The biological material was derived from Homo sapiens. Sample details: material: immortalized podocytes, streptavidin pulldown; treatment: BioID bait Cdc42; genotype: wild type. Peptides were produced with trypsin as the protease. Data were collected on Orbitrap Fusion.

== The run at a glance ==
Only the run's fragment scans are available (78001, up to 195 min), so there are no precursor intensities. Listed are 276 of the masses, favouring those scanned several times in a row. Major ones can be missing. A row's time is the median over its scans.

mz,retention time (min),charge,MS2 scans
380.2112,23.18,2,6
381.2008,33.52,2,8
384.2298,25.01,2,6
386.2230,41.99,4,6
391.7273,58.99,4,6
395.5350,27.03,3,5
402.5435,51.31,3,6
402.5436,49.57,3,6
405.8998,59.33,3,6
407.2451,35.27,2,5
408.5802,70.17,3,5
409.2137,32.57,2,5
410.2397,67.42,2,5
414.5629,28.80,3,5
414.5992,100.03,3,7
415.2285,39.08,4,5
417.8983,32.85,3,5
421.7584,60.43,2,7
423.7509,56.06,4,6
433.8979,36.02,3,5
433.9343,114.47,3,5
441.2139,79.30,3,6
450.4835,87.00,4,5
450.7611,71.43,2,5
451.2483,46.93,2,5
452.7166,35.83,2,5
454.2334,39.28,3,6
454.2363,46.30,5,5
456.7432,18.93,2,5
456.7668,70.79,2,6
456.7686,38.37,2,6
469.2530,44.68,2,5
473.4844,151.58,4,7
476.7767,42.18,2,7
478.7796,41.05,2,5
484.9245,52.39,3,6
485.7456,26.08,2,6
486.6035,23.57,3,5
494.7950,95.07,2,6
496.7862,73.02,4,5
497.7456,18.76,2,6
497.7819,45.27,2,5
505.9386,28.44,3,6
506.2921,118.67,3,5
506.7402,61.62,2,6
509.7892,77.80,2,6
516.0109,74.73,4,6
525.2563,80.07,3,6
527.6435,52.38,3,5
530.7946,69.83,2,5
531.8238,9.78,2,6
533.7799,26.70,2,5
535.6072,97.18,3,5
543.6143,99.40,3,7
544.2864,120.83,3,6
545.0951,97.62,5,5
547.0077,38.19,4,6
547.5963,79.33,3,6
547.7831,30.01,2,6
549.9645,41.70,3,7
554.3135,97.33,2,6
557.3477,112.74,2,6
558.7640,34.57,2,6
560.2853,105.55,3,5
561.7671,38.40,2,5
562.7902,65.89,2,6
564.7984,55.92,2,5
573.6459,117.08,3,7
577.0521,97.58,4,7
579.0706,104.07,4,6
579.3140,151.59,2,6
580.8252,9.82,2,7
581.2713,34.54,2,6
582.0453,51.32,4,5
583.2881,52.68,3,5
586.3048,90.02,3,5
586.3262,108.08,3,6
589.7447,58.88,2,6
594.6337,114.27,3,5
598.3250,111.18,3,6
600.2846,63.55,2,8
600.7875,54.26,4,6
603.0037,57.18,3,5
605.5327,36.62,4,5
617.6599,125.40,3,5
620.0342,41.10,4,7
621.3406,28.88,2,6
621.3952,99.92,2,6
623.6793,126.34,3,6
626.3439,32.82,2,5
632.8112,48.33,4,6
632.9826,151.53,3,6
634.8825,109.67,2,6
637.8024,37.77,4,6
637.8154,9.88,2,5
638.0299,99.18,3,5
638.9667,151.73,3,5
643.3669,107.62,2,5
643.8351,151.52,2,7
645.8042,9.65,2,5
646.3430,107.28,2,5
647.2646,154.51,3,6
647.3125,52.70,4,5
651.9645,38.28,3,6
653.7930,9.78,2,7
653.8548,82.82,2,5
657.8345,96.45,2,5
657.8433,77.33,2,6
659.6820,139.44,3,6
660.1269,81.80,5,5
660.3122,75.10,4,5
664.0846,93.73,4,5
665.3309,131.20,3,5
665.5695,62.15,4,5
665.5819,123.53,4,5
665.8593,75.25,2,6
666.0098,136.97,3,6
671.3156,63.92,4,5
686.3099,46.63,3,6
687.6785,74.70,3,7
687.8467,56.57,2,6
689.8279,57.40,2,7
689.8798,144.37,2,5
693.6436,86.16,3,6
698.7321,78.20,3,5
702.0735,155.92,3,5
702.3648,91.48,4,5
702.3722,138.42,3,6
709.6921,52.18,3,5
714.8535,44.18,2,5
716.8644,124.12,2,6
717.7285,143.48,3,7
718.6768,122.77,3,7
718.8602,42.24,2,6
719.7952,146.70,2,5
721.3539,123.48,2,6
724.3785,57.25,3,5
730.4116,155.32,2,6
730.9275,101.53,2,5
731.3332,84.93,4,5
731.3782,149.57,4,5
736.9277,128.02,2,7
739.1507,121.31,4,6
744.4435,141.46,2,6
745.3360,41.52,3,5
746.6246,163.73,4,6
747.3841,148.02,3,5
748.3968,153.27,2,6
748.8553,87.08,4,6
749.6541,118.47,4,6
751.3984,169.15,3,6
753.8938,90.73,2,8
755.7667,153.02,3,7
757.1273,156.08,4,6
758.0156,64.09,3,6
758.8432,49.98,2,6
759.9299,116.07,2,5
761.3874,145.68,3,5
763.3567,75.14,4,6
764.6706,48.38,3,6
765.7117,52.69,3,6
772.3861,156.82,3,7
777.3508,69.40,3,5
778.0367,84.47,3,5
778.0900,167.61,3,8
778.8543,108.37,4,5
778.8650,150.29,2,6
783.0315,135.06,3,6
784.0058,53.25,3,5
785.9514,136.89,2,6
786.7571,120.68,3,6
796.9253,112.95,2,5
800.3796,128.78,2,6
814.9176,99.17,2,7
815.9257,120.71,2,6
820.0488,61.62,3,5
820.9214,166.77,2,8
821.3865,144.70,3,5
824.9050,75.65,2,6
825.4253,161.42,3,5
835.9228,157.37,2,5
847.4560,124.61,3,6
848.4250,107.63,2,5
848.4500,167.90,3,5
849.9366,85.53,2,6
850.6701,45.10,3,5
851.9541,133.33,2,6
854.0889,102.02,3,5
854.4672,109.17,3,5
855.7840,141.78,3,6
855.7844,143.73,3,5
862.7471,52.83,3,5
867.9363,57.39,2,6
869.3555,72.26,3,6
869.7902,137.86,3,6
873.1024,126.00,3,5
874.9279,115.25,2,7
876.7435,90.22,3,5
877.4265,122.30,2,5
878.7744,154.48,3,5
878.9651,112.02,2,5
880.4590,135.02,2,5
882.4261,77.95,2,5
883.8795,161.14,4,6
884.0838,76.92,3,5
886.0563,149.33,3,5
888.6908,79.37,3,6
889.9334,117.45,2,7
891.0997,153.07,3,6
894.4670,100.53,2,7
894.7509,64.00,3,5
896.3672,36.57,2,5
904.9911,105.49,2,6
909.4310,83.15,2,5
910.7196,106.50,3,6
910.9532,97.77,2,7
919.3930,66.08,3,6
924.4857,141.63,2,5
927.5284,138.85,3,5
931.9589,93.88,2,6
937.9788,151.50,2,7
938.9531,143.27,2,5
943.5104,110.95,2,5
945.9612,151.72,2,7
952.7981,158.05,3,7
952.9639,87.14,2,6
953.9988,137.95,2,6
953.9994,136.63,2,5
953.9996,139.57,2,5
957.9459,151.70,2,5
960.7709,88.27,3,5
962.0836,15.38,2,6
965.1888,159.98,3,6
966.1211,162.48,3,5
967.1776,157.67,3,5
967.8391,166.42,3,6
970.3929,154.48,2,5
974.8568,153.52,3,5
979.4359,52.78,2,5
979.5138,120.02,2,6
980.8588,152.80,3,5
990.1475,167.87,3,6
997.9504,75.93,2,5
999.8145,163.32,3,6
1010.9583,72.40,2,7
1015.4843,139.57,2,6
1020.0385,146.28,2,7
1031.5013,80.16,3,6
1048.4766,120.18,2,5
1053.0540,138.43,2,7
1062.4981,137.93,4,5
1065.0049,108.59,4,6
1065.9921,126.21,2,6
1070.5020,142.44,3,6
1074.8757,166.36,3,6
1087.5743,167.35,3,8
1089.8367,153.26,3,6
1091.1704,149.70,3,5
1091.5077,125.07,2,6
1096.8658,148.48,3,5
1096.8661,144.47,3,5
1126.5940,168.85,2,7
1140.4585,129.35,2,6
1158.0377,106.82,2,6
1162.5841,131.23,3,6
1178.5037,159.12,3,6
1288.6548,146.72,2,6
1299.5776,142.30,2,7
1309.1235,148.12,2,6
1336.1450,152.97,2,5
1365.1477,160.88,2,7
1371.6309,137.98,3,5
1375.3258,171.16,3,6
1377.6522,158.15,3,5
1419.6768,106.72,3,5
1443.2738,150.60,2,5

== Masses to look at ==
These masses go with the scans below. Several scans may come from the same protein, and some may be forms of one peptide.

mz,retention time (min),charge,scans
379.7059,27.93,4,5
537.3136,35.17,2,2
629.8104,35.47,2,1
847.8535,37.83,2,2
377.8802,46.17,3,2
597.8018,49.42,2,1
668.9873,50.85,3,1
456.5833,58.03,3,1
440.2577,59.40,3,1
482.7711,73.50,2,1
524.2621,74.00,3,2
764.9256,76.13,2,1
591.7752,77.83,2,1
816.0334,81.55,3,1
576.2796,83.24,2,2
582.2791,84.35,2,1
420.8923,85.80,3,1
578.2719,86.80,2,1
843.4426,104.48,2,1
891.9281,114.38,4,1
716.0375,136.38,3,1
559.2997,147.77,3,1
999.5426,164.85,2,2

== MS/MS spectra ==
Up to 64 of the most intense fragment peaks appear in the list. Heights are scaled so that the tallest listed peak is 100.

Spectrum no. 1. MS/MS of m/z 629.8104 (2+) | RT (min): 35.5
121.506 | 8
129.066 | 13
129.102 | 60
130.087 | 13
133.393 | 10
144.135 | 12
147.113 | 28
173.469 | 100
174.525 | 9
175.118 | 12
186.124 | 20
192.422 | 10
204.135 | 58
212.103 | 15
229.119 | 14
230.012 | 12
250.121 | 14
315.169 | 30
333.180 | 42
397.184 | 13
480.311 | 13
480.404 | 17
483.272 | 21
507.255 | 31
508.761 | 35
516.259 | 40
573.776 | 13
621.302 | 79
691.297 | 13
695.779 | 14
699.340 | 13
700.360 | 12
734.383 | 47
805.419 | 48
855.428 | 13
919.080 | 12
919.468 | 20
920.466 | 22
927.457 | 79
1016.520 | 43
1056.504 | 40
Candidate: GANPNAINSSTGR (prob. 99%)
Marked peaks:
- 621.302: y6
- 805.419: y8
- 734.383: y7
- 1016.520: y10
- 508.761: y10++
- 507.255: y5
- 315.169: internal INS
- 920.466: y9 M+1
- 919.468: y9
- 397.184: internal ANPN
- 129.066: b2
- 175.118: y1

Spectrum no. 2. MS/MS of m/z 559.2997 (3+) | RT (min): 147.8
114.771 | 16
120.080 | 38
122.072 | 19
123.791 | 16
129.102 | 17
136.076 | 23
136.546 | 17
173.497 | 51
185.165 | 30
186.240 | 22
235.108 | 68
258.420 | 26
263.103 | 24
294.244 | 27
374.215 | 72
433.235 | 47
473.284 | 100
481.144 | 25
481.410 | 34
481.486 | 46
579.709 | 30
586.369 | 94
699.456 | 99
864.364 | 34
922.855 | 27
Candidate: DFIDNQMLLLVAQR (prob. 90%)
Marked peaks:
- 473.284: y4
- 699.456: y6
- 586.369: y5
- 374.215: y3
- 235.108: a2
- 120.080: imm F
- 864.364: b7
- 263.103: b2

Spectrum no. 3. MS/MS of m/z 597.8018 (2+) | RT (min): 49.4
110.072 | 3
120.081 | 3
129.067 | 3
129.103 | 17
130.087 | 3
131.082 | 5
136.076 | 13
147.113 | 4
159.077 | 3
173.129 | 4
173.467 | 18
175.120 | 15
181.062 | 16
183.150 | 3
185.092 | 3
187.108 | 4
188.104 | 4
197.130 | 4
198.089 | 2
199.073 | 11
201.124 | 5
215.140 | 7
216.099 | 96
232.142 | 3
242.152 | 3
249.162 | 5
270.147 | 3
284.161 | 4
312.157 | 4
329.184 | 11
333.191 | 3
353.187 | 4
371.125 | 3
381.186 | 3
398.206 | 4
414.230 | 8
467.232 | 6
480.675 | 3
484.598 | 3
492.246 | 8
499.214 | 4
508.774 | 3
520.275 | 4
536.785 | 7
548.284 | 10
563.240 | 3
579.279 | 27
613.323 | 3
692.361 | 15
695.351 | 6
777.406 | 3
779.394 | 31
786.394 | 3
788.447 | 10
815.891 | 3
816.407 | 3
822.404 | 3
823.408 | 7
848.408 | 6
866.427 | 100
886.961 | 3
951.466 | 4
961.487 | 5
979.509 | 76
Candidate: SQISSLSSTER (prob. 99%)
Marked peaks:
- 866.427: y8
- 216.099: b2
- 979.509: y9
- 779.394: y7
- 579.279: y5
- 692.361: y6
- 175.120: y1
- 329.184: b3
- 199.073: b2-NH3
- 492.246: y4
- 848.408: y8-H2O
- 201.124: internal IS
- 188.104: a2
- 398.206: b4-H2O
- 173.129: internal IS-CO
- 312.157: b3-NH3
- 242.152: internal QI
- 198.089: b2-H2O

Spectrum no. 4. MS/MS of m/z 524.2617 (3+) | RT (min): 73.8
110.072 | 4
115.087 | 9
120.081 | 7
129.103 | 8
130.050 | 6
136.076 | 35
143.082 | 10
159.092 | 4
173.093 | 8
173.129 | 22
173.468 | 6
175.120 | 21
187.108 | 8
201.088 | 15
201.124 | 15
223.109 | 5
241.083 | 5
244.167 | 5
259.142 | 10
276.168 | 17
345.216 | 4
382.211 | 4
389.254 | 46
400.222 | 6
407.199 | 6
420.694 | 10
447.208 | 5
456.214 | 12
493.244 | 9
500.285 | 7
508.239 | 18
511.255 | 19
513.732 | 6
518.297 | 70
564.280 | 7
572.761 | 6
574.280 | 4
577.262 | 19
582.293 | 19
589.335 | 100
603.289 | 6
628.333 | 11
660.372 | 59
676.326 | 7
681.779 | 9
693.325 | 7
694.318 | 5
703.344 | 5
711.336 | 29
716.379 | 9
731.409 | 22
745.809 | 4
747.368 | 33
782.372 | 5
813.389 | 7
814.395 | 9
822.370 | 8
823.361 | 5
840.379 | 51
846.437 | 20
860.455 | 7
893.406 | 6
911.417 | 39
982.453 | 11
Candidate: FKAALEEANGEIEK, carrying a sodium ion in place of a proton (+21.982 Da) at an undetermined site (prob. 40%) / something else (prob. 60%)
Marked peaks:
- 660.372: b6
- 911.417: y8
- 711.336: y6
- 577.262: y10++
- 276.168: b2
- 456.214: y8++
- 259.142: b2-NH3
- 129.103: y1-H2O
- 120.081: imm F
- 693.325: y6-H2O
- 860.455: b8
- 893.406: y8-H2O
- 694.318: y6-NH3
- 447.208: y8-H2O++
- 782.372: y7
- 703.344: y13-H2O++

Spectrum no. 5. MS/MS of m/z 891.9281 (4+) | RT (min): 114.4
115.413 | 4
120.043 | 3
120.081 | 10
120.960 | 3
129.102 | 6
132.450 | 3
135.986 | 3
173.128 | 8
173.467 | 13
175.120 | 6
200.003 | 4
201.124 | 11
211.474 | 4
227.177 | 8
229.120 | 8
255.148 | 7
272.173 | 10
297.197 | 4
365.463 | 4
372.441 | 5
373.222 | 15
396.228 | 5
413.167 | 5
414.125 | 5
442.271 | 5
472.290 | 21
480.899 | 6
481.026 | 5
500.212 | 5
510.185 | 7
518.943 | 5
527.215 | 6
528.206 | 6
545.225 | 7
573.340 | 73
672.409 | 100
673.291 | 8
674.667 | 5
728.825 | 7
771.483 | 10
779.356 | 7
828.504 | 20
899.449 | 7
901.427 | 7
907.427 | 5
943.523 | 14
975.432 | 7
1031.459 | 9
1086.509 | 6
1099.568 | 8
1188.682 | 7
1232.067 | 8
Candidate: none found

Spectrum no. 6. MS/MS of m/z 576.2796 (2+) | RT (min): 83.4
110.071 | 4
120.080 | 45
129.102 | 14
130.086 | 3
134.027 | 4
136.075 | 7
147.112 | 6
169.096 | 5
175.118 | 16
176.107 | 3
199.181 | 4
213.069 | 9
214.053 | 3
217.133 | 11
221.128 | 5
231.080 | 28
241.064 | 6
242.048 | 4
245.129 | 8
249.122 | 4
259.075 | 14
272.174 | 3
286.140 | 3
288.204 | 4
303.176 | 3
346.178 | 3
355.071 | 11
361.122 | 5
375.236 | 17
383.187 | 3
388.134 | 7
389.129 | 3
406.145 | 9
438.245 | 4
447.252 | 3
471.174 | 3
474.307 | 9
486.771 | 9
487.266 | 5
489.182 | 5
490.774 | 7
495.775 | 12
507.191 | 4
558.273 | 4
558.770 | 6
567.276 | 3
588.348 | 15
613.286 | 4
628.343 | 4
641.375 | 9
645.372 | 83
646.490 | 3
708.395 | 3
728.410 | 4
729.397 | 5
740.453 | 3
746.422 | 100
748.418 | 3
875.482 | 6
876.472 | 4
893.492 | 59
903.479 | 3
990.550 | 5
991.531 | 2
Candidate: C(cm)PFTGNVSIR (prob. 99%)
Marked peaks:
- 746.422: y7
- 645.372: y6
- 893.492: y8
- 120.080: imm F
- 231.080: a2
- 375.236: y3
- 175.118: y1
- 588.348: y5
- 259.075: b2
- 495.775: y9++
- 217.133: internal PF-CO
- 474.307: y4
- 406.145: b3
- 486.771: y9-H2O++
- 245.129: internal PF
- 388.134: b3-H2O
- 875.482: y8-H2O
- 241.064: b2-H2O
- 487.266: y9-NH3++
- 489.182: b4-H2O
- 990.550: y9
- 729.397: y7-NH3
- 134.027: a1
- 728.410: y7-H2O
- 628.343: y6-NH3
- 438.245: y8-H2O++
- 288.204: y2
- 507.191: b4
- 876.472: y8-NH3
- 567.276: parent-H2O++
- 346.178: internal PFT
- 447.252: y8++

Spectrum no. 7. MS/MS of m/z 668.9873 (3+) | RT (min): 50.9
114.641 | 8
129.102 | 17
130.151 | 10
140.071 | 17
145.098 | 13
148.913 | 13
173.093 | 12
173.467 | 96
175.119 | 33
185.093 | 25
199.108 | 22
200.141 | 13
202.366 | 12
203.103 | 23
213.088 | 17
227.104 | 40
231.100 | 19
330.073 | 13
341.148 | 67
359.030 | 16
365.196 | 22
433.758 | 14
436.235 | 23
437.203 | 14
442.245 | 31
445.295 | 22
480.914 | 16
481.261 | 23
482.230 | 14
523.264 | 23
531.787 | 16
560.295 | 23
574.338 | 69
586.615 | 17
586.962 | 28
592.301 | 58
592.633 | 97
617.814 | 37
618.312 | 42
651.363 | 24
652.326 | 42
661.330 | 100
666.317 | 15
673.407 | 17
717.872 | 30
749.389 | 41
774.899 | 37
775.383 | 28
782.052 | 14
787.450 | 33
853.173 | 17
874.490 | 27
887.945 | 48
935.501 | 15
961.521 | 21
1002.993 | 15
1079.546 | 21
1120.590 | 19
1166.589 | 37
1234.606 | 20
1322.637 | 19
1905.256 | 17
Candidate: ETPENLSN(deam)GTSSNVEAAKR (prob. 98%)
Marked peaks:
- 661.330: y13++
- 592.633: y17+++ M+1
- 574.338: y5
- 341.148: internal PEN
- 592.301: y17+++
- 887.945: y17++
- 652.326: y13-H2O++
- 618.312: y12++ M+1
- 227.104: internal PE
- 617.814: y12++
- 774.899: y15++
- 175.119: y1
- 787.450: y7
- 717.872: y14++
- 874.490: y8
- 481.261: y9++
- 203.103: a2
- 523.264: y10-NH3++
- 560.295: y11++
- 199.108: internal TP
- 445.295: y4
- 961.521: y9
- 1234.606: y12
- 231.100: b2
- 213.088: b2-H2O
- 673.407: y6
- 531.787: y10++
- 666.317: b6-H2O
- 1002.993: parent++
- 200.141: internal AK

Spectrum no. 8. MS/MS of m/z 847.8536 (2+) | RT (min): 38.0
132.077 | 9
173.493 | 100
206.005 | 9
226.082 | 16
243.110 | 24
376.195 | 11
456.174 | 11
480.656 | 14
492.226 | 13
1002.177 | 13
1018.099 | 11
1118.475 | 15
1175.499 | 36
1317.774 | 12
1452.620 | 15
Candidate: NQGGYGGSSSSSSYGSGR (prob. 60%) / something else (prob. 40%)
Marked peaks:
- 1175.499: y13
- 243.110: b2
- 226.082: b2-NH3
- 1118.475: y12
- 376.195: y4

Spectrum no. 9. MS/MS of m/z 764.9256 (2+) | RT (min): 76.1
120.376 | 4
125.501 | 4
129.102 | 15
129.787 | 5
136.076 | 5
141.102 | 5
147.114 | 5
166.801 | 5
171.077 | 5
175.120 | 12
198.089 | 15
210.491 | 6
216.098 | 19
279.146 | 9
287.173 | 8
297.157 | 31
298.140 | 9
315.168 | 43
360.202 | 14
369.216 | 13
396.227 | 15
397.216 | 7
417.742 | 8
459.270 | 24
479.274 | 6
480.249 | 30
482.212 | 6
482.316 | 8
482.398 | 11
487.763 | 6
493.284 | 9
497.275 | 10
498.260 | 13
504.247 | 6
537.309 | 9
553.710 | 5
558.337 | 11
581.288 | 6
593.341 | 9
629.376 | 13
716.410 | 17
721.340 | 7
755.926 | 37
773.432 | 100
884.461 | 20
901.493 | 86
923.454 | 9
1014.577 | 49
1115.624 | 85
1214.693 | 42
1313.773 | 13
Candidate: QSVVTLQGSAVVANR (prob. 99%)
Marked peaks:
- 773.432: y8
- 901.493: y9
- 1115.624: y11
- 1014.577: y10
- 315.168: b3
- 1214.693: y12
- 755.926: parent-H2O++
- 297.157: b3-H2O
- 459.270: y4
- 884.461: y9-NH3
- 216.098: b2
- 716.410: y7
- 198.089: b2-H2O
- 396.227: b4-H2O
- 360.202: y3
- 498.260: b5-NH3
- 1313.773: y13
- 629.376: y6
- 175.120: y1
- 558.337: y5
- 497.275: b5-H2O
- 298.140: b3-NH3
- 287.173: a3
- 397.216: b4-NH3

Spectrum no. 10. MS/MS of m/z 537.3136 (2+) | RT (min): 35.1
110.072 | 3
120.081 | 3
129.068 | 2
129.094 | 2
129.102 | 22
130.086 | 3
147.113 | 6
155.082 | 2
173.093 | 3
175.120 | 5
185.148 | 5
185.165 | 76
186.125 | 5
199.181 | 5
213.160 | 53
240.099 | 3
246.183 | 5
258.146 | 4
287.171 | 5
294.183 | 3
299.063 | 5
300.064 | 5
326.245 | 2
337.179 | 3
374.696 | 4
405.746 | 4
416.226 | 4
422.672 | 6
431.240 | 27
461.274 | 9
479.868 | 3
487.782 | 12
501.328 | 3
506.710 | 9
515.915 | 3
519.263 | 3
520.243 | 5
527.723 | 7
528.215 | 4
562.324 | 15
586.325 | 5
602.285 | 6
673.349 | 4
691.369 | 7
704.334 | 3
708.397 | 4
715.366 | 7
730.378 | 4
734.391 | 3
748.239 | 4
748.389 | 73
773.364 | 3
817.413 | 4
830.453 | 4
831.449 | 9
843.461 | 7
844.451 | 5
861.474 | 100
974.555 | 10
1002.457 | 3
Candidate: VLLGETGKEK (prob. 99%)
Marked peaks:
- 861.474: y8
- 185.165: a2
- 748.389: y7
- 213.160: b2
- 431.240: y8++
- 129.102: y1-H2O
- 562.324: y5
- 487.782: y9++
- 974.555: y9
- 461.274: y4
- 843.461: y8-H2O
- 691.369: y6
- 147.113: y1
- 844.451: y8-NH3
- 186.125: internal GK
- 287.171: internal TGK
- 730.378: y7-H2O
- 374.696: y7++
- 673.349: y6-H2O
- 258.146: y2-H2O
- 130.086: y1-NH3
- 337.179: y6-H2O++
- 326.245: b3

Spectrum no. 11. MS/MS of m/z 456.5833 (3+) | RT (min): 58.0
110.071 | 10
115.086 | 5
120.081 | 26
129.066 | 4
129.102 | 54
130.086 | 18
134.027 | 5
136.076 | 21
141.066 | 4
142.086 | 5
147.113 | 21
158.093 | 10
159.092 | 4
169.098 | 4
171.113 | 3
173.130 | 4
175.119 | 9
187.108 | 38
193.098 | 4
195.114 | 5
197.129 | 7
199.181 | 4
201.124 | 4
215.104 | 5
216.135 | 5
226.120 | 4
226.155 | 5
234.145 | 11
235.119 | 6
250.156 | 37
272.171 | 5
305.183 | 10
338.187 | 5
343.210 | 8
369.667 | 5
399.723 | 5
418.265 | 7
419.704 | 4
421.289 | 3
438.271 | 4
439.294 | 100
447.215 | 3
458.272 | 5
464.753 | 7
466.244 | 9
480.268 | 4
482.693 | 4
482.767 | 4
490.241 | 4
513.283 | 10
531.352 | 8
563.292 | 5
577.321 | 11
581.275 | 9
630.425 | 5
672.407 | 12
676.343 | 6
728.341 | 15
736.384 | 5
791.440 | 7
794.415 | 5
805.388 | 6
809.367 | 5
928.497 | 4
Candidate: DVKPHC(cm)VLLASK (prob. 99%)
Marked peaks:
- 129.102: y1-H2O
- 187.108: a2
- 147.113: y1
- 130.086: y1-NH3
- 577.321: y10++
- 234.145: y2
- 305.183: y3
- 513.283: y9++
- 110.071: imm H
- 531.352: y5
- 418.265: y4
- 791.440: y7
- 464.753: y8++
- 369.667: b6++
- 630.425: y6
- 216.135: y2-H2O
- 215.104: b2
- 928.497: y8
- 201.124: y4-NH3++

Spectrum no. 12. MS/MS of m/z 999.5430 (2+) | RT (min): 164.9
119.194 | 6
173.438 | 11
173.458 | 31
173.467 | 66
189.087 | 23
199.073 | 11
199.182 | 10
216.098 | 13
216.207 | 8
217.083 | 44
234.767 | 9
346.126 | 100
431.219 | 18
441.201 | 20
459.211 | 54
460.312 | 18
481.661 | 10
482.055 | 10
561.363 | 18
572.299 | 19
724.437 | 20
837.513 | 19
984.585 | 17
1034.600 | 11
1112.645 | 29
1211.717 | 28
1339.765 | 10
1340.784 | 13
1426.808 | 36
Candidate: SEELLSQVQFLYTSLLK (prob. 99%)
Marked peaks:
- 346.126: b3
- 459.211: b4
- 217.083: b2
- 1426.808: y12
- 1112.645: y9
- 1211.717: y10
- 189.087: a2
- 724.437: y6
- 441.201: b4-H2O
- 837.513: y7
- 572.299: b5
- 561.363: y5
- 460.312: y4
- 431.219: a4
- 984.585: y8
- 216.098: internal SQ
- 199.073: b2-H2O
- 1339.765: y11

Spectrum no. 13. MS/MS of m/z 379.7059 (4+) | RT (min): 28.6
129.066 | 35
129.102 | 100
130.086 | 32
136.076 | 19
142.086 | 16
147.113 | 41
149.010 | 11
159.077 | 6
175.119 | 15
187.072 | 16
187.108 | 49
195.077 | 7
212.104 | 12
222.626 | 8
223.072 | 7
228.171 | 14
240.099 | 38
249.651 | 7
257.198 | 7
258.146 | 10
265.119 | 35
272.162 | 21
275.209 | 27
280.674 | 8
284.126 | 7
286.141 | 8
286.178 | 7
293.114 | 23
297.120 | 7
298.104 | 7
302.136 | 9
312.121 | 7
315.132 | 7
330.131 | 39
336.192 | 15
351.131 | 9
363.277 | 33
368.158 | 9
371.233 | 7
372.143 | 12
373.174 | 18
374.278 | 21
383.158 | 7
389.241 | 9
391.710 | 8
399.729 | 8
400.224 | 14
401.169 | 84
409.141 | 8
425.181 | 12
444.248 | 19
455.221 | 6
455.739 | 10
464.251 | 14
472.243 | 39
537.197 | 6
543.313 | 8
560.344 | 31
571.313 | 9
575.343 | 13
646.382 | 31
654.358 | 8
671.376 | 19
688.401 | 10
Candidate: no reliable match

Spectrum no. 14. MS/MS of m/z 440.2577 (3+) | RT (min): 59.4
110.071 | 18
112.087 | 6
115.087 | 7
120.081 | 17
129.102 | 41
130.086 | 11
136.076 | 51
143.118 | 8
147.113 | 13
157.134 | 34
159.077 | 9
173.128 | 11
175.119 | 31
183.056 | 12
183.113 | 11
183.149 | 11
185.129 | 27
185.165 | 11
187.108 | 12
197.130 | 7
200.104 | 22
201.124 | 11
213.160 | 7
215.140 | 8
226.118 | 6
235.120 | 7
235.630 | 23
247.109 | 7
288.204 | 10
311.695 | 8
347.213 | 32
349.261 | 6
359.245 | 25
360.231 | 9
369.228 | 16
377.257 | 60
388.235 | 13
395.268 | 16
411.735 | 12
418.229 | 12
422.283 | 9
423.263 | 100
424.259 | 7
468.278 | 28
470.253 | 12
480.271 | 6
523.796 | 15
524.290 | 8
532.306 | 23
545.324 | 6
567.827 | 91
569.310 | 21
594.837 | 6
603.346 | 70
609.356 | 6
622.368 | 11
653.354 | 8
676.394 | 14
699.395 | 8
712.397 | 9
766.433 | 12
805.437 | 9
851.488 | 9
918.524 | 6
Candidate: LAAQLEAPRPPR (prob. 99%)
Marked peaks:
- 567.827: y10++
- 603.346: y11++
- 157.134: a2
- 347.213: y6++
- 175.119: y1
- 468.278: y8++
- 185.129: b2
- 532.306: y9++
- 369.228: y3
- 523.796: y9-NH3++
- 676.394: y6-NH3
- 411.735: y7++
- 805.437: y7-NH3
- 311.695: y5++
- 594.837: y11-NH3++
- 112.087: imm R-NH3
- 918.524: y8-NH3

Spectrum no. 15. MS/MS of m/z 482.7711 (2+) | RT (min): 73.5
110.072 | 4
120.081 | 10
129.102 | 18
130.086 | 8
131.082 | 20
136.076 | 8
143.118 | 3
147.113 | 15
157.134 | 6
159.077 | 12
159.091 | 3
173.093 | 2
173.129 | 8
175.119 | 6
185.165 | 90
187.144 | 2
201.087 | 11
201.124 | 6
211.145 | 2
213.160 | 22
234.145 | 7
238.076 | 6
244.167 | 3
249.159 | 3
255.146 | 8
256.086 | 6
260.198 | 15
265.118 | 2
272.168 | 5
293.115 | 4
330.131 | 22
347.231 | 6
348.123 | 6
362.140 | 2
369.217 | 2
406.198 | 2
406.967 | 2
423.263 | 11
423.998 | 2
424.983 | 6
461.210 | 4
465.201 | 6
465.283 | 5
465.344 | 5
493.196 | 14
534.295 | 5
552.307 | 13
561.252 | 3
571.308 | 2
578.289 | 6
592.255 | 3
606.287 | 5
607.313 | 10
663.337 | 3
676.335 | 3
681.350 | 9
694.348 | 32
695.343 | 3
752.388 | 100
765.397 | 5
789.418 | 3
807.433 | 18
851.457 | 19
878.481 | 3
Candidate: LVAEEYLK (prob. 99%)
Marked peaks:
- 752.388: y6
- 185.165: a2
- 213.160: b2
- 330.131: internal AEE
- 851.457: y7
- 129.102: y1-H2O
- 147.113: y1
- 260.198: y2
- 493.196: internal AEEY
- 552.307: y4
- 423.263: y3
- 201.087: internal AE
- 681.350: y5
- 136.076: imm Y
- 130.086: y1-NH3
- 534.295: y4-H2O
- 293.115: internal EY
- 663.337: y5-H2O
- 265.118: internal EY-CO
- 173.093: internal AE-CO
- 406.198: internal EYL

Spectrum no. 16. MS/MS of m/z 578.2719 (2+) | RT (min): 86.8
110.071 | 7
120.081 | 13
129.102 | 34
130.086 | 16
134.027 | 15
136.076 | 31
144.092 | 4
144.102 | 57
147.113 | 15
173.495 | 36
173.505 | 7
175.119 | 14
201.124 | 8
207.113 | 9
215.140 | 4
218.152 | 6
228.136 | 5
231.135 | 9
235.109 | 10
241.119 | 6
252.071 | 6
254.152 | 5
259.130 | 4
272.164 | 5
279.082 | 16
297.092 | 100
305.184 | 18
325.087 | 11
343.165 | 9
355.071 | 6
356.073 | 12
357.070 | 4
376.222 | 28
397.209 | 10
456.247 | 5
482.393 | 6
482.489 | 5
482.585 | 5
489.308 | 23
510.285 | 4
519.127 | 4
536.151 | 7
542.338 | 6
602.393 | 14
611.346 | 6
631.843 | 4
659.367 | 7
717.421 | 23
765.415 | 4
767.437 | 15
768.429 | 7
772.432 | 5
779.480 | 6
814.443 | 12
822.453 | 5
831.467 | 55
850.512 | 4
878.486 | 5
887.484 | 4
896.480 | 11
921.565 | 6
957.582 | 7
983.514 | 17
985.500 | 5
Candidate: C(cm)YNDLLASAK (prob. 99%)
Marked peaks:
- 297.092: a2
- 831.467: y8
- 129.102: y1-H2O
- 136.076: imm Y
- 376.222: y4
- 717.421: y7
- 489.308: y5
- 305.184: y3
- 130.086: y1-NH3
- 134.027: a1
- 147.113: y1
- 602.393: y6
- 814.443: y8-NH3
- 325.087: b2
- 343.165: internal NDL
- 201.124: y2-NH3
- 536.151: b4-H2O
- 218.152: y2
- 456.247: internal NDLL
- 254.152: internal LAS-H2O
- 272.164: internal LAS

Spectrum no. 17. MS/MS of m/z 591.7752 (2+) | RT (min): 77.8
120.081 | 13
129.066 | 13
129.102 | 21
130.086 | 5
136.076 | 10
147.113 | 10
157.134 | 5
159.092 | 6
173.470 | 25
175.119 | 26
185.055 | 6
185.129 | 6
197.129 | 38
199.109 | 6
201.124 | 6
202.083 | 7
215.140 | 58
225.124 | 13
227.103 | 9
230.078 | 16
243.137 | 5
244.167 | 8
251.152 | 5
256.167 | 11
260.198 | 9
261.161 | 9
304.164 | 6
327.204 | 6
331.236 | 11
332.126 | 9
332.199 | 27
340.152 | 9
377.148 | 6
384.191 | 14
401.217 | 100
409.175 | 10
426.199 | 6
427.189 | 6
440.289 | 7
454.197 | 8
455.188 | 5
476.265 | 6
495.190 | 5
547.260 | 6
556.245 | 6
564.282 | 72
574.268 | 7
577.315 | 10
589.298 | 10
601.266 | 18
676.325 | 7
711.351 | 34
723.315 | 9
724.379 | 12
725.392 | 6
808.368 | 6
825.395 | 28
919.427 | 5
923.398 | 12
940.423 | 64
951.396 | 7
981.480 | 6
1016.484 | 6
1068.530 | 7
Candidate: EIDNFYPER (prob. 99%)
Marked peaks:
- 401.217: y3
- 564.282: y4
- 940.423: y7
- 215.140: a2
- 711.351: y5
- 825.395: y6
- 175.119: y1
- 601.266: b5-H2O
- 230.078: internal DN
- 384.191: y3-NH3
- 225.124: b2-H2O
- 120.081: imm F
- 923.398: y7-NH3
- 136.076: imm Y
- 340.152: b3-H2O
- 227.103: internal PE
- 454.197: b4-H2O
- 202.083: internal DN-CO
- 377.148: internal DNF
- 547.260: y4-NH3
- 808.368: y6-NH3
- 304.164: y2
- 199.109: internal PE-CO
- 243.137: b2

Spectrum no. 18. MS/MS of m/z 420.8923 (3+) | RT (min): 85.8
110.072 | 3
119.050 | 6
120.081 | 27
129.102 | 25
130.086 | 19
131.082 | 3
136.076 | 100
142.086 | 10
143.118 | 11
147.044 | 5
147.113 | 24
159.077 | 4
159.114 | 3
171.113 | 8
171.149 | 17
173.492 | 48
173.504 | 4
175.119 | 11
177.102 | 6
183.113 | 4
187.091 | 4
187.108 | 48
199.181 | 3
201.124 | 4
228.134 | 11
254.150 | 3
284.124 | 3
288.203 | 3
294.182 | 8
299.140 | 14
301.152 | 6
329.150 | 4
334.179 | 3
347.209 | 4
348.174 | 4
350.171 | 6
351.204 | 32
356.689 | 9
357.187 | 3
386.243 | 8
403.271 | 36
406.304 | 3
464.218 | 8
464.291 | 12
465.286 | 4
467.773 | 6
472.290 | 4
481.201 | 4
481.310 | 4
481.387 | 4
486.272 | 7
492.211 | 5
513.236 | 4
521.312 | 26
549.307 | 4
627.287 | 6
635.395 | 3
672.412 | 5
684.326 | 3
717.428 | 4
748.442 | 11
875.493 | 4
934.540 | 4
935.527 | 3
Candidate: YYK(cm)NIGLGFK (prob. 75%) / something else (prob. 25%)
Marked peaks:
- 136.076: imm Y
- 351.204: y3
- 120.081: imm F
- 521.312: y5
- 129.102: y1-H2O
- 147.113: y1
- 130.086: y1-NH3
- 299.140: a2
- 464.291: y4
- 143.118: internal IG-CO
- 228.134: internal NI
- 748.442: y7
- 171.113: internal IG
- 294.182: y2
- 464.218: internal YK(cm)N
- 301.152: internal K(cm)N
- 350.171: internal YK(cm)
- 467.773: y8++
- 627.287: b4
- 549.307: y9++
- 513.236: b3
- 934.540: y8
- 334.179: y3-NH3

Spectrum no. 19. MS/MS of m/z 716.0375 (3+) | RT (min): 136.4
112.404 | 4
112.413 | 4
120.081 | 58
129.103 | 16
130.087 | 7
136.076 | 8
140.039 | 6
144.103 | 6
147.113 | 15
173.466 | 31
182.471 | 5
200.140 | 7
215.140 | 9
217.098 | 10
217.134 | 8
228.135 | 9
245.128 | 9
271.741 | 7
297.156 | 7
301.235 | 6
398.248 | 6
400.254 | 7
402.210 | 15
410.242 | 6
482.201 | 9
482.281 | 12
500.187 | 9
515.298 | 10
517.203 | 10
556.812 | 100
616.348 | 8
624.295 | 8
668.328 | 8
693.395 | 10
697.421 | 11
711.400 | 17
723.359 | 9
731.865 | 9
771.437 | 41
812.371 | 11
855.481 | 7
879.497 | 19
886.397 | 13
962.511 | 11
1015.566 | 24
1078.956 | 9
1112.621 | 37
Candidate: INC(cm)VAAVFSAPPFPAAIGSQK (prob. 90%)
Marked peaks:
- 556.812: y11++
- 120.081: imm F
- 771.437: y8
- 1112.621: y11
- 1015.566: y10
- 879.497: y18++
- 129.103: y1-H2O
- 147.113: y1
- 245.128: internal PF
- 228.135: b2
- 217.134: internal PF-CO
- 130.087: y1-NH3
- 200.140: a2
- 410.242: internal PAAIG

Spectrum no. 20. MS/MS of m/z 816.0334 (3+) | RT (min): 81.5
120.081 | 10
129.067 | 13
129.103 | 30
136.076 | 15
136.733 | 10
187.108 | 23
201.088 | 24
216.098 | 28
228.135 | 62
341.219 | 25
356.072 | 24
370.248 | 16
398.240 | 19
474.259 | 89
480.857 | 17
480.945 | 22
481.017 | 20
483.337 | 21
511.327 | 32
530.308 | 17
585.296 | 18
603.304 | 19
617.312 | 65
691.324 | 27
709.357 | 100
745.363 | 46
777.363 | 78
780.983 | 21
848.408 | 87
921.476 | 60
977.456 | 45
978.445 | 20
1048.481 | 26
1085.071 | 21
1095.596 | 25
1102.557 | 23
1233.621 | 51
Candidate: GAVLGLQDGGDNDDAAEASSEPTEK (prob. 90%)
Marked peaks:
- 474.259: y4
- 848.408: y8
- 777.363: y7
- 228.135: b3
- 977.456: y9
- 511.327: b6
- 129.103: y1-H2O
- 1048.481: y10
- 341.219: b4
- 201.088: internal AE
- 603.304: y5
- 398.240: b5
- 585.296: y5-H2O
- 370.248: a5
- 129.067: b2

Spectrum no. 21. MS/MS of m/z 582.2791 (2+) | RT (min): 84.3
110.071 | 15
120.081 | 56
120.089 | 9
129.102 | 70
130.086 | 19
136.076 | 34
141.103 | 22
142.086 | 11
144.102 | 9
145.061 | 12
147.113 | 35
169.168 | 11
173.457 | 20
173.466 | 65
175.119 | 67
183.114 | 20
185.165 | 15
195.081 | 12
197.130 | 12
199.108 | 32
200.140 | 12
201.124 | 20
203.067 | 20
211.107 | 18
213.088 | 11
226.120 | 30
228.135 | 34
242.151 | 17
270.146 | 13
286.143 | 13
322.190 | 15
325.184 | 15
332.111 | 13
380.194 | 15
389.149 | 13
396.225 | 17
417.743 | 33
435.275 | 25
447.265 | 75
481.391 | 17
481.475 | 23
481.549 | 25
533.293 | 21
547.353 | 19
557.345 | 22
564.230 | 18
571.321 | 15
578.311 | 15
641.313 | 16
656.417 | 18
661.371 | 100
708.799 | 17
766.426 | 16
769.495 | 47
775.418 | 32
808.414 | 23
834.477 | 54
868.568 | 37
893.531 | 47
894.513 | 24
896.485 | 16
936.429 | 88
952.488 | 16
Candidate: LNC(cm)NPELFR (prob. 99%)
Marked peaks:
- 661.371: y5
- 936.429: y7
- 175.119: y1
- 120.081: imm F
- 228.135: b2
- 775.418: y6
- 435.275: y3
- 211.107: b2-NH3
- 322.190: y2
- 389.149: b3
- 200.140: a2
Further peaks fit a co-eluting peptide: APQVLVLAPTR (2+, m/z 582.86): b4 396.225, y5 557.345, y6 656.417, y7 769.495, y8 868.568

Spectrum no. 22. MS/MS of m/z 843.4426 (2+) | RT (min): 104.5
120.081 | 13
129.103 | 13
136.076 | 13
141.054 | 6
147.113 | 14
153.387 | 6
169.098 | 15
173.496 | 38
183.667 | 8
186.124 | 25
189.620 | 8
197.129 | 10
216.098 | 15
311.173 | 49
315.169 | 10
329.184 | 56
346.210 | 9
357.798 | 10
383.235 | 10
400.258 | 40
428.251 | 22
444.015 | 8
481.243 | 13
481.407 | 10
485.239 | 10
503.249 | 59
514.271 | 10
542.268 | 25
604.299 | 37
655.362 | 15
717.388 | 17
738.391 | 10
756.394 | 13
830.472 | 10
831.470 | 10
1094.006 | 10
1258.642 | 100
Candidate: LTNVPAC(cm)VLITPGDSK (prob. 90%)
Marked peaks:
- 1258.642: y12
- 503.249: y5
- 329.184: b3
- 311.173: b3-H2O
- 400.258: a4
- 604.299: y6
- 542.268: internal PAC(cm)VL
- 428.251: b4
- 717.388: y7
- 169.098: internal PA
- 216.098: internal TN
- 147.113: y1
- 129.103: y1-H2O
- 831.470: y8 M+1
- 830.472: y8
- 197.129: b2-H2O
- 315.169: internal TNV
- 485.239: y5-H2O

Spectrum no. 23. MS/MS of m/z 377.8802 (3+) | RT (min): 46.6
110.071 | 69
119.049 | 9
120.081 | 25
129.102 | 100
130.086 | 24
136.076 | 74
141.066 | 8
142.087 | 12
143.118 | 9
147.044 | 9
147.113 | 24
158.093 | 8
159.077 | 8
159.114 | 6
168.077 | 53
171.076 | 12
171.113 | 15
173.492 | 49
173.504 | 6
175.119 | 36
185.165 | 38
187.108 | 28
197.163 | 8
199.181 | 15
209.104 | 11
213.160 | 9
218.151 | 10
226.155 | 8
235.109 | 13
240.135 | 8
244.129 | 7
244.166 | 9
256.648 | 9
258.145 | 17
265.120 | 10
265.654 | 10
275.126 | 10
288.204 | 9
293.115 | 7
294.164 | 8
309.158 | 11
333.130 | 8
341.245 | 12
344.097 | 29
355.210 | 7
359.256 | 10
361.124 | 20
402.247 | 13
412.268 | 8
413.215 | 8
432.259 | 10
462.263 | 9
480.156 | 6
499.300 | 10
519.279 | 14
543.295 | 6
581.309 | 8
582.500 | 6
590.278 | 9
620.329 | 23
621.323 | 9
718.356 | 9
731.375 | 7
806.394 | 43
Compared with scan 10, the neutral mass is about 58.01 Da heavier. Recurring here: scan 10's b2 and y1. Shifted by that mass: scan 10's y4 to 519.279, y5 to 620.329, y7 to 806.394.
Candidate: VLLGETGK(cm)EK (prob. 75%) / something else (prob. 25%)
Marked peaks:
- 129.102: y1-H2O
- 806.394: y7
- 185.165: a2
- 147.113: y1
- 130.086: y1-NH3
- 620.329: y5
- 258.145: y2-H2O
- 519.279: y4
- 462.263: y3
- 213.160: b2

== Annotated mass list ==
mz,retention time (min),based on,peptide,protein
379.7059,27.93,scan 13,not assigned,-
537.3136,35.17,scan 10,VLLGETGKEK,RPS11
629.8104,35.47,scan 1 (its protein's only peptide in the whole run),GANPNAINSSTGR,ANKEF1 (rests on one peptide)
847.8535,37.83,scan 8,NQGGYGGSSSSSSYGSGR (uncertain),"HNRNPA1 (or a close relative), if the peptide is right"
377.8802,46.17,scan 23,VLLGETGK(cm)EK (uncertain),"RPS11, if the peptide is right"
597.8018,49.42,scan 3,SQISSLSSTER,MACO1
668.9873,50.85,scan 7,ETPENLSN(deam)GTSSNVEAAKR,PSD3
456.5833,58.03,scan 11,DVKPHC(cm)VLLASK,CASK
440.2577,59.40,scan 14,LAAQLEAPRPPR,SSH3
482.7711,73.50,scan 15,LVAEEYLK,PSD3
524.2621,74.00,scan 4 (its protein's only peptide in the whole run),"FKAALEEANGEIEK, carrying a sodium ion in place of a proton (+21.982 Da) at an undetermined site (only a guess)","MLKL, if the peptide is right (rests on one peptide)"
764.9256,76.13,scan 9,QSVVTLQGSAVVANR,SSH3
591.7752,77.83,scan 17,EIDNFYPER,SSH3
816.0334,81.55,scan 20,GAVLGLQDGGDNDDAAEASSEPTEK,SSH3
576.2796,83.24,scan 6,C(cm)PFTGNVSIR,RPS11
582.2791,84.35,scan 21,LNC(cm)NPELFR,SEC24A
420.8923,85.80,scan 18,YYK(cm)NIGLGFK (uncertain),"RPS11, if the peptide is right"
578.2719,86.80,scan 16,C(cm)YNDLLASAK,CEP55
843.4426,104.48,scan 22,LTNVPAC(cm)VLITPGDSK,PRR11
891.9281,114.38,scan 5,not assigned,-
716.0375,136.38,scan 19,INC(cm)VAAVFSAPPFPAAIGSQK,PSD3
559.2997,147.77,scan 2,DFIDNQMLLLVAQR,SSH3
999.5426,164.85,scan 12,SEELLSQVQFLYTSLLK,CEP55

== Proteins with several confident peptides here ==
- Scans 2, 9, 14, 17 and 20: 5 peptides of Protein phosphatase Slingshot homolog 3 (SSH3, Q8TE77). These scans cover residues 43-67, 113-124, 313-326, 364-372 and 601-615 of its 659 residues.
- Scans 6 and 10: 2 peptides of Small ribosomal subunit protein uS17 (RPS11, P62280). These scans cover residues 23-32 and 60-69 of its 158 residues. Scans 18 and 23 may belong here too.
- Scans 7, 15 and 19: 3 peptides of PH and SEC7 domain-containing protein 3 (PSD3, Q9NYI0). These scans cover residues 569-587, 616-623 and 893-913 of its 1048 residues.
- Scans 12 and 16: 2 peptides of Centrosomal protein of 55 kDa (CEP55, Q53EZ4). These scans cover residues 236-245 and 325-341 of its 464 residues.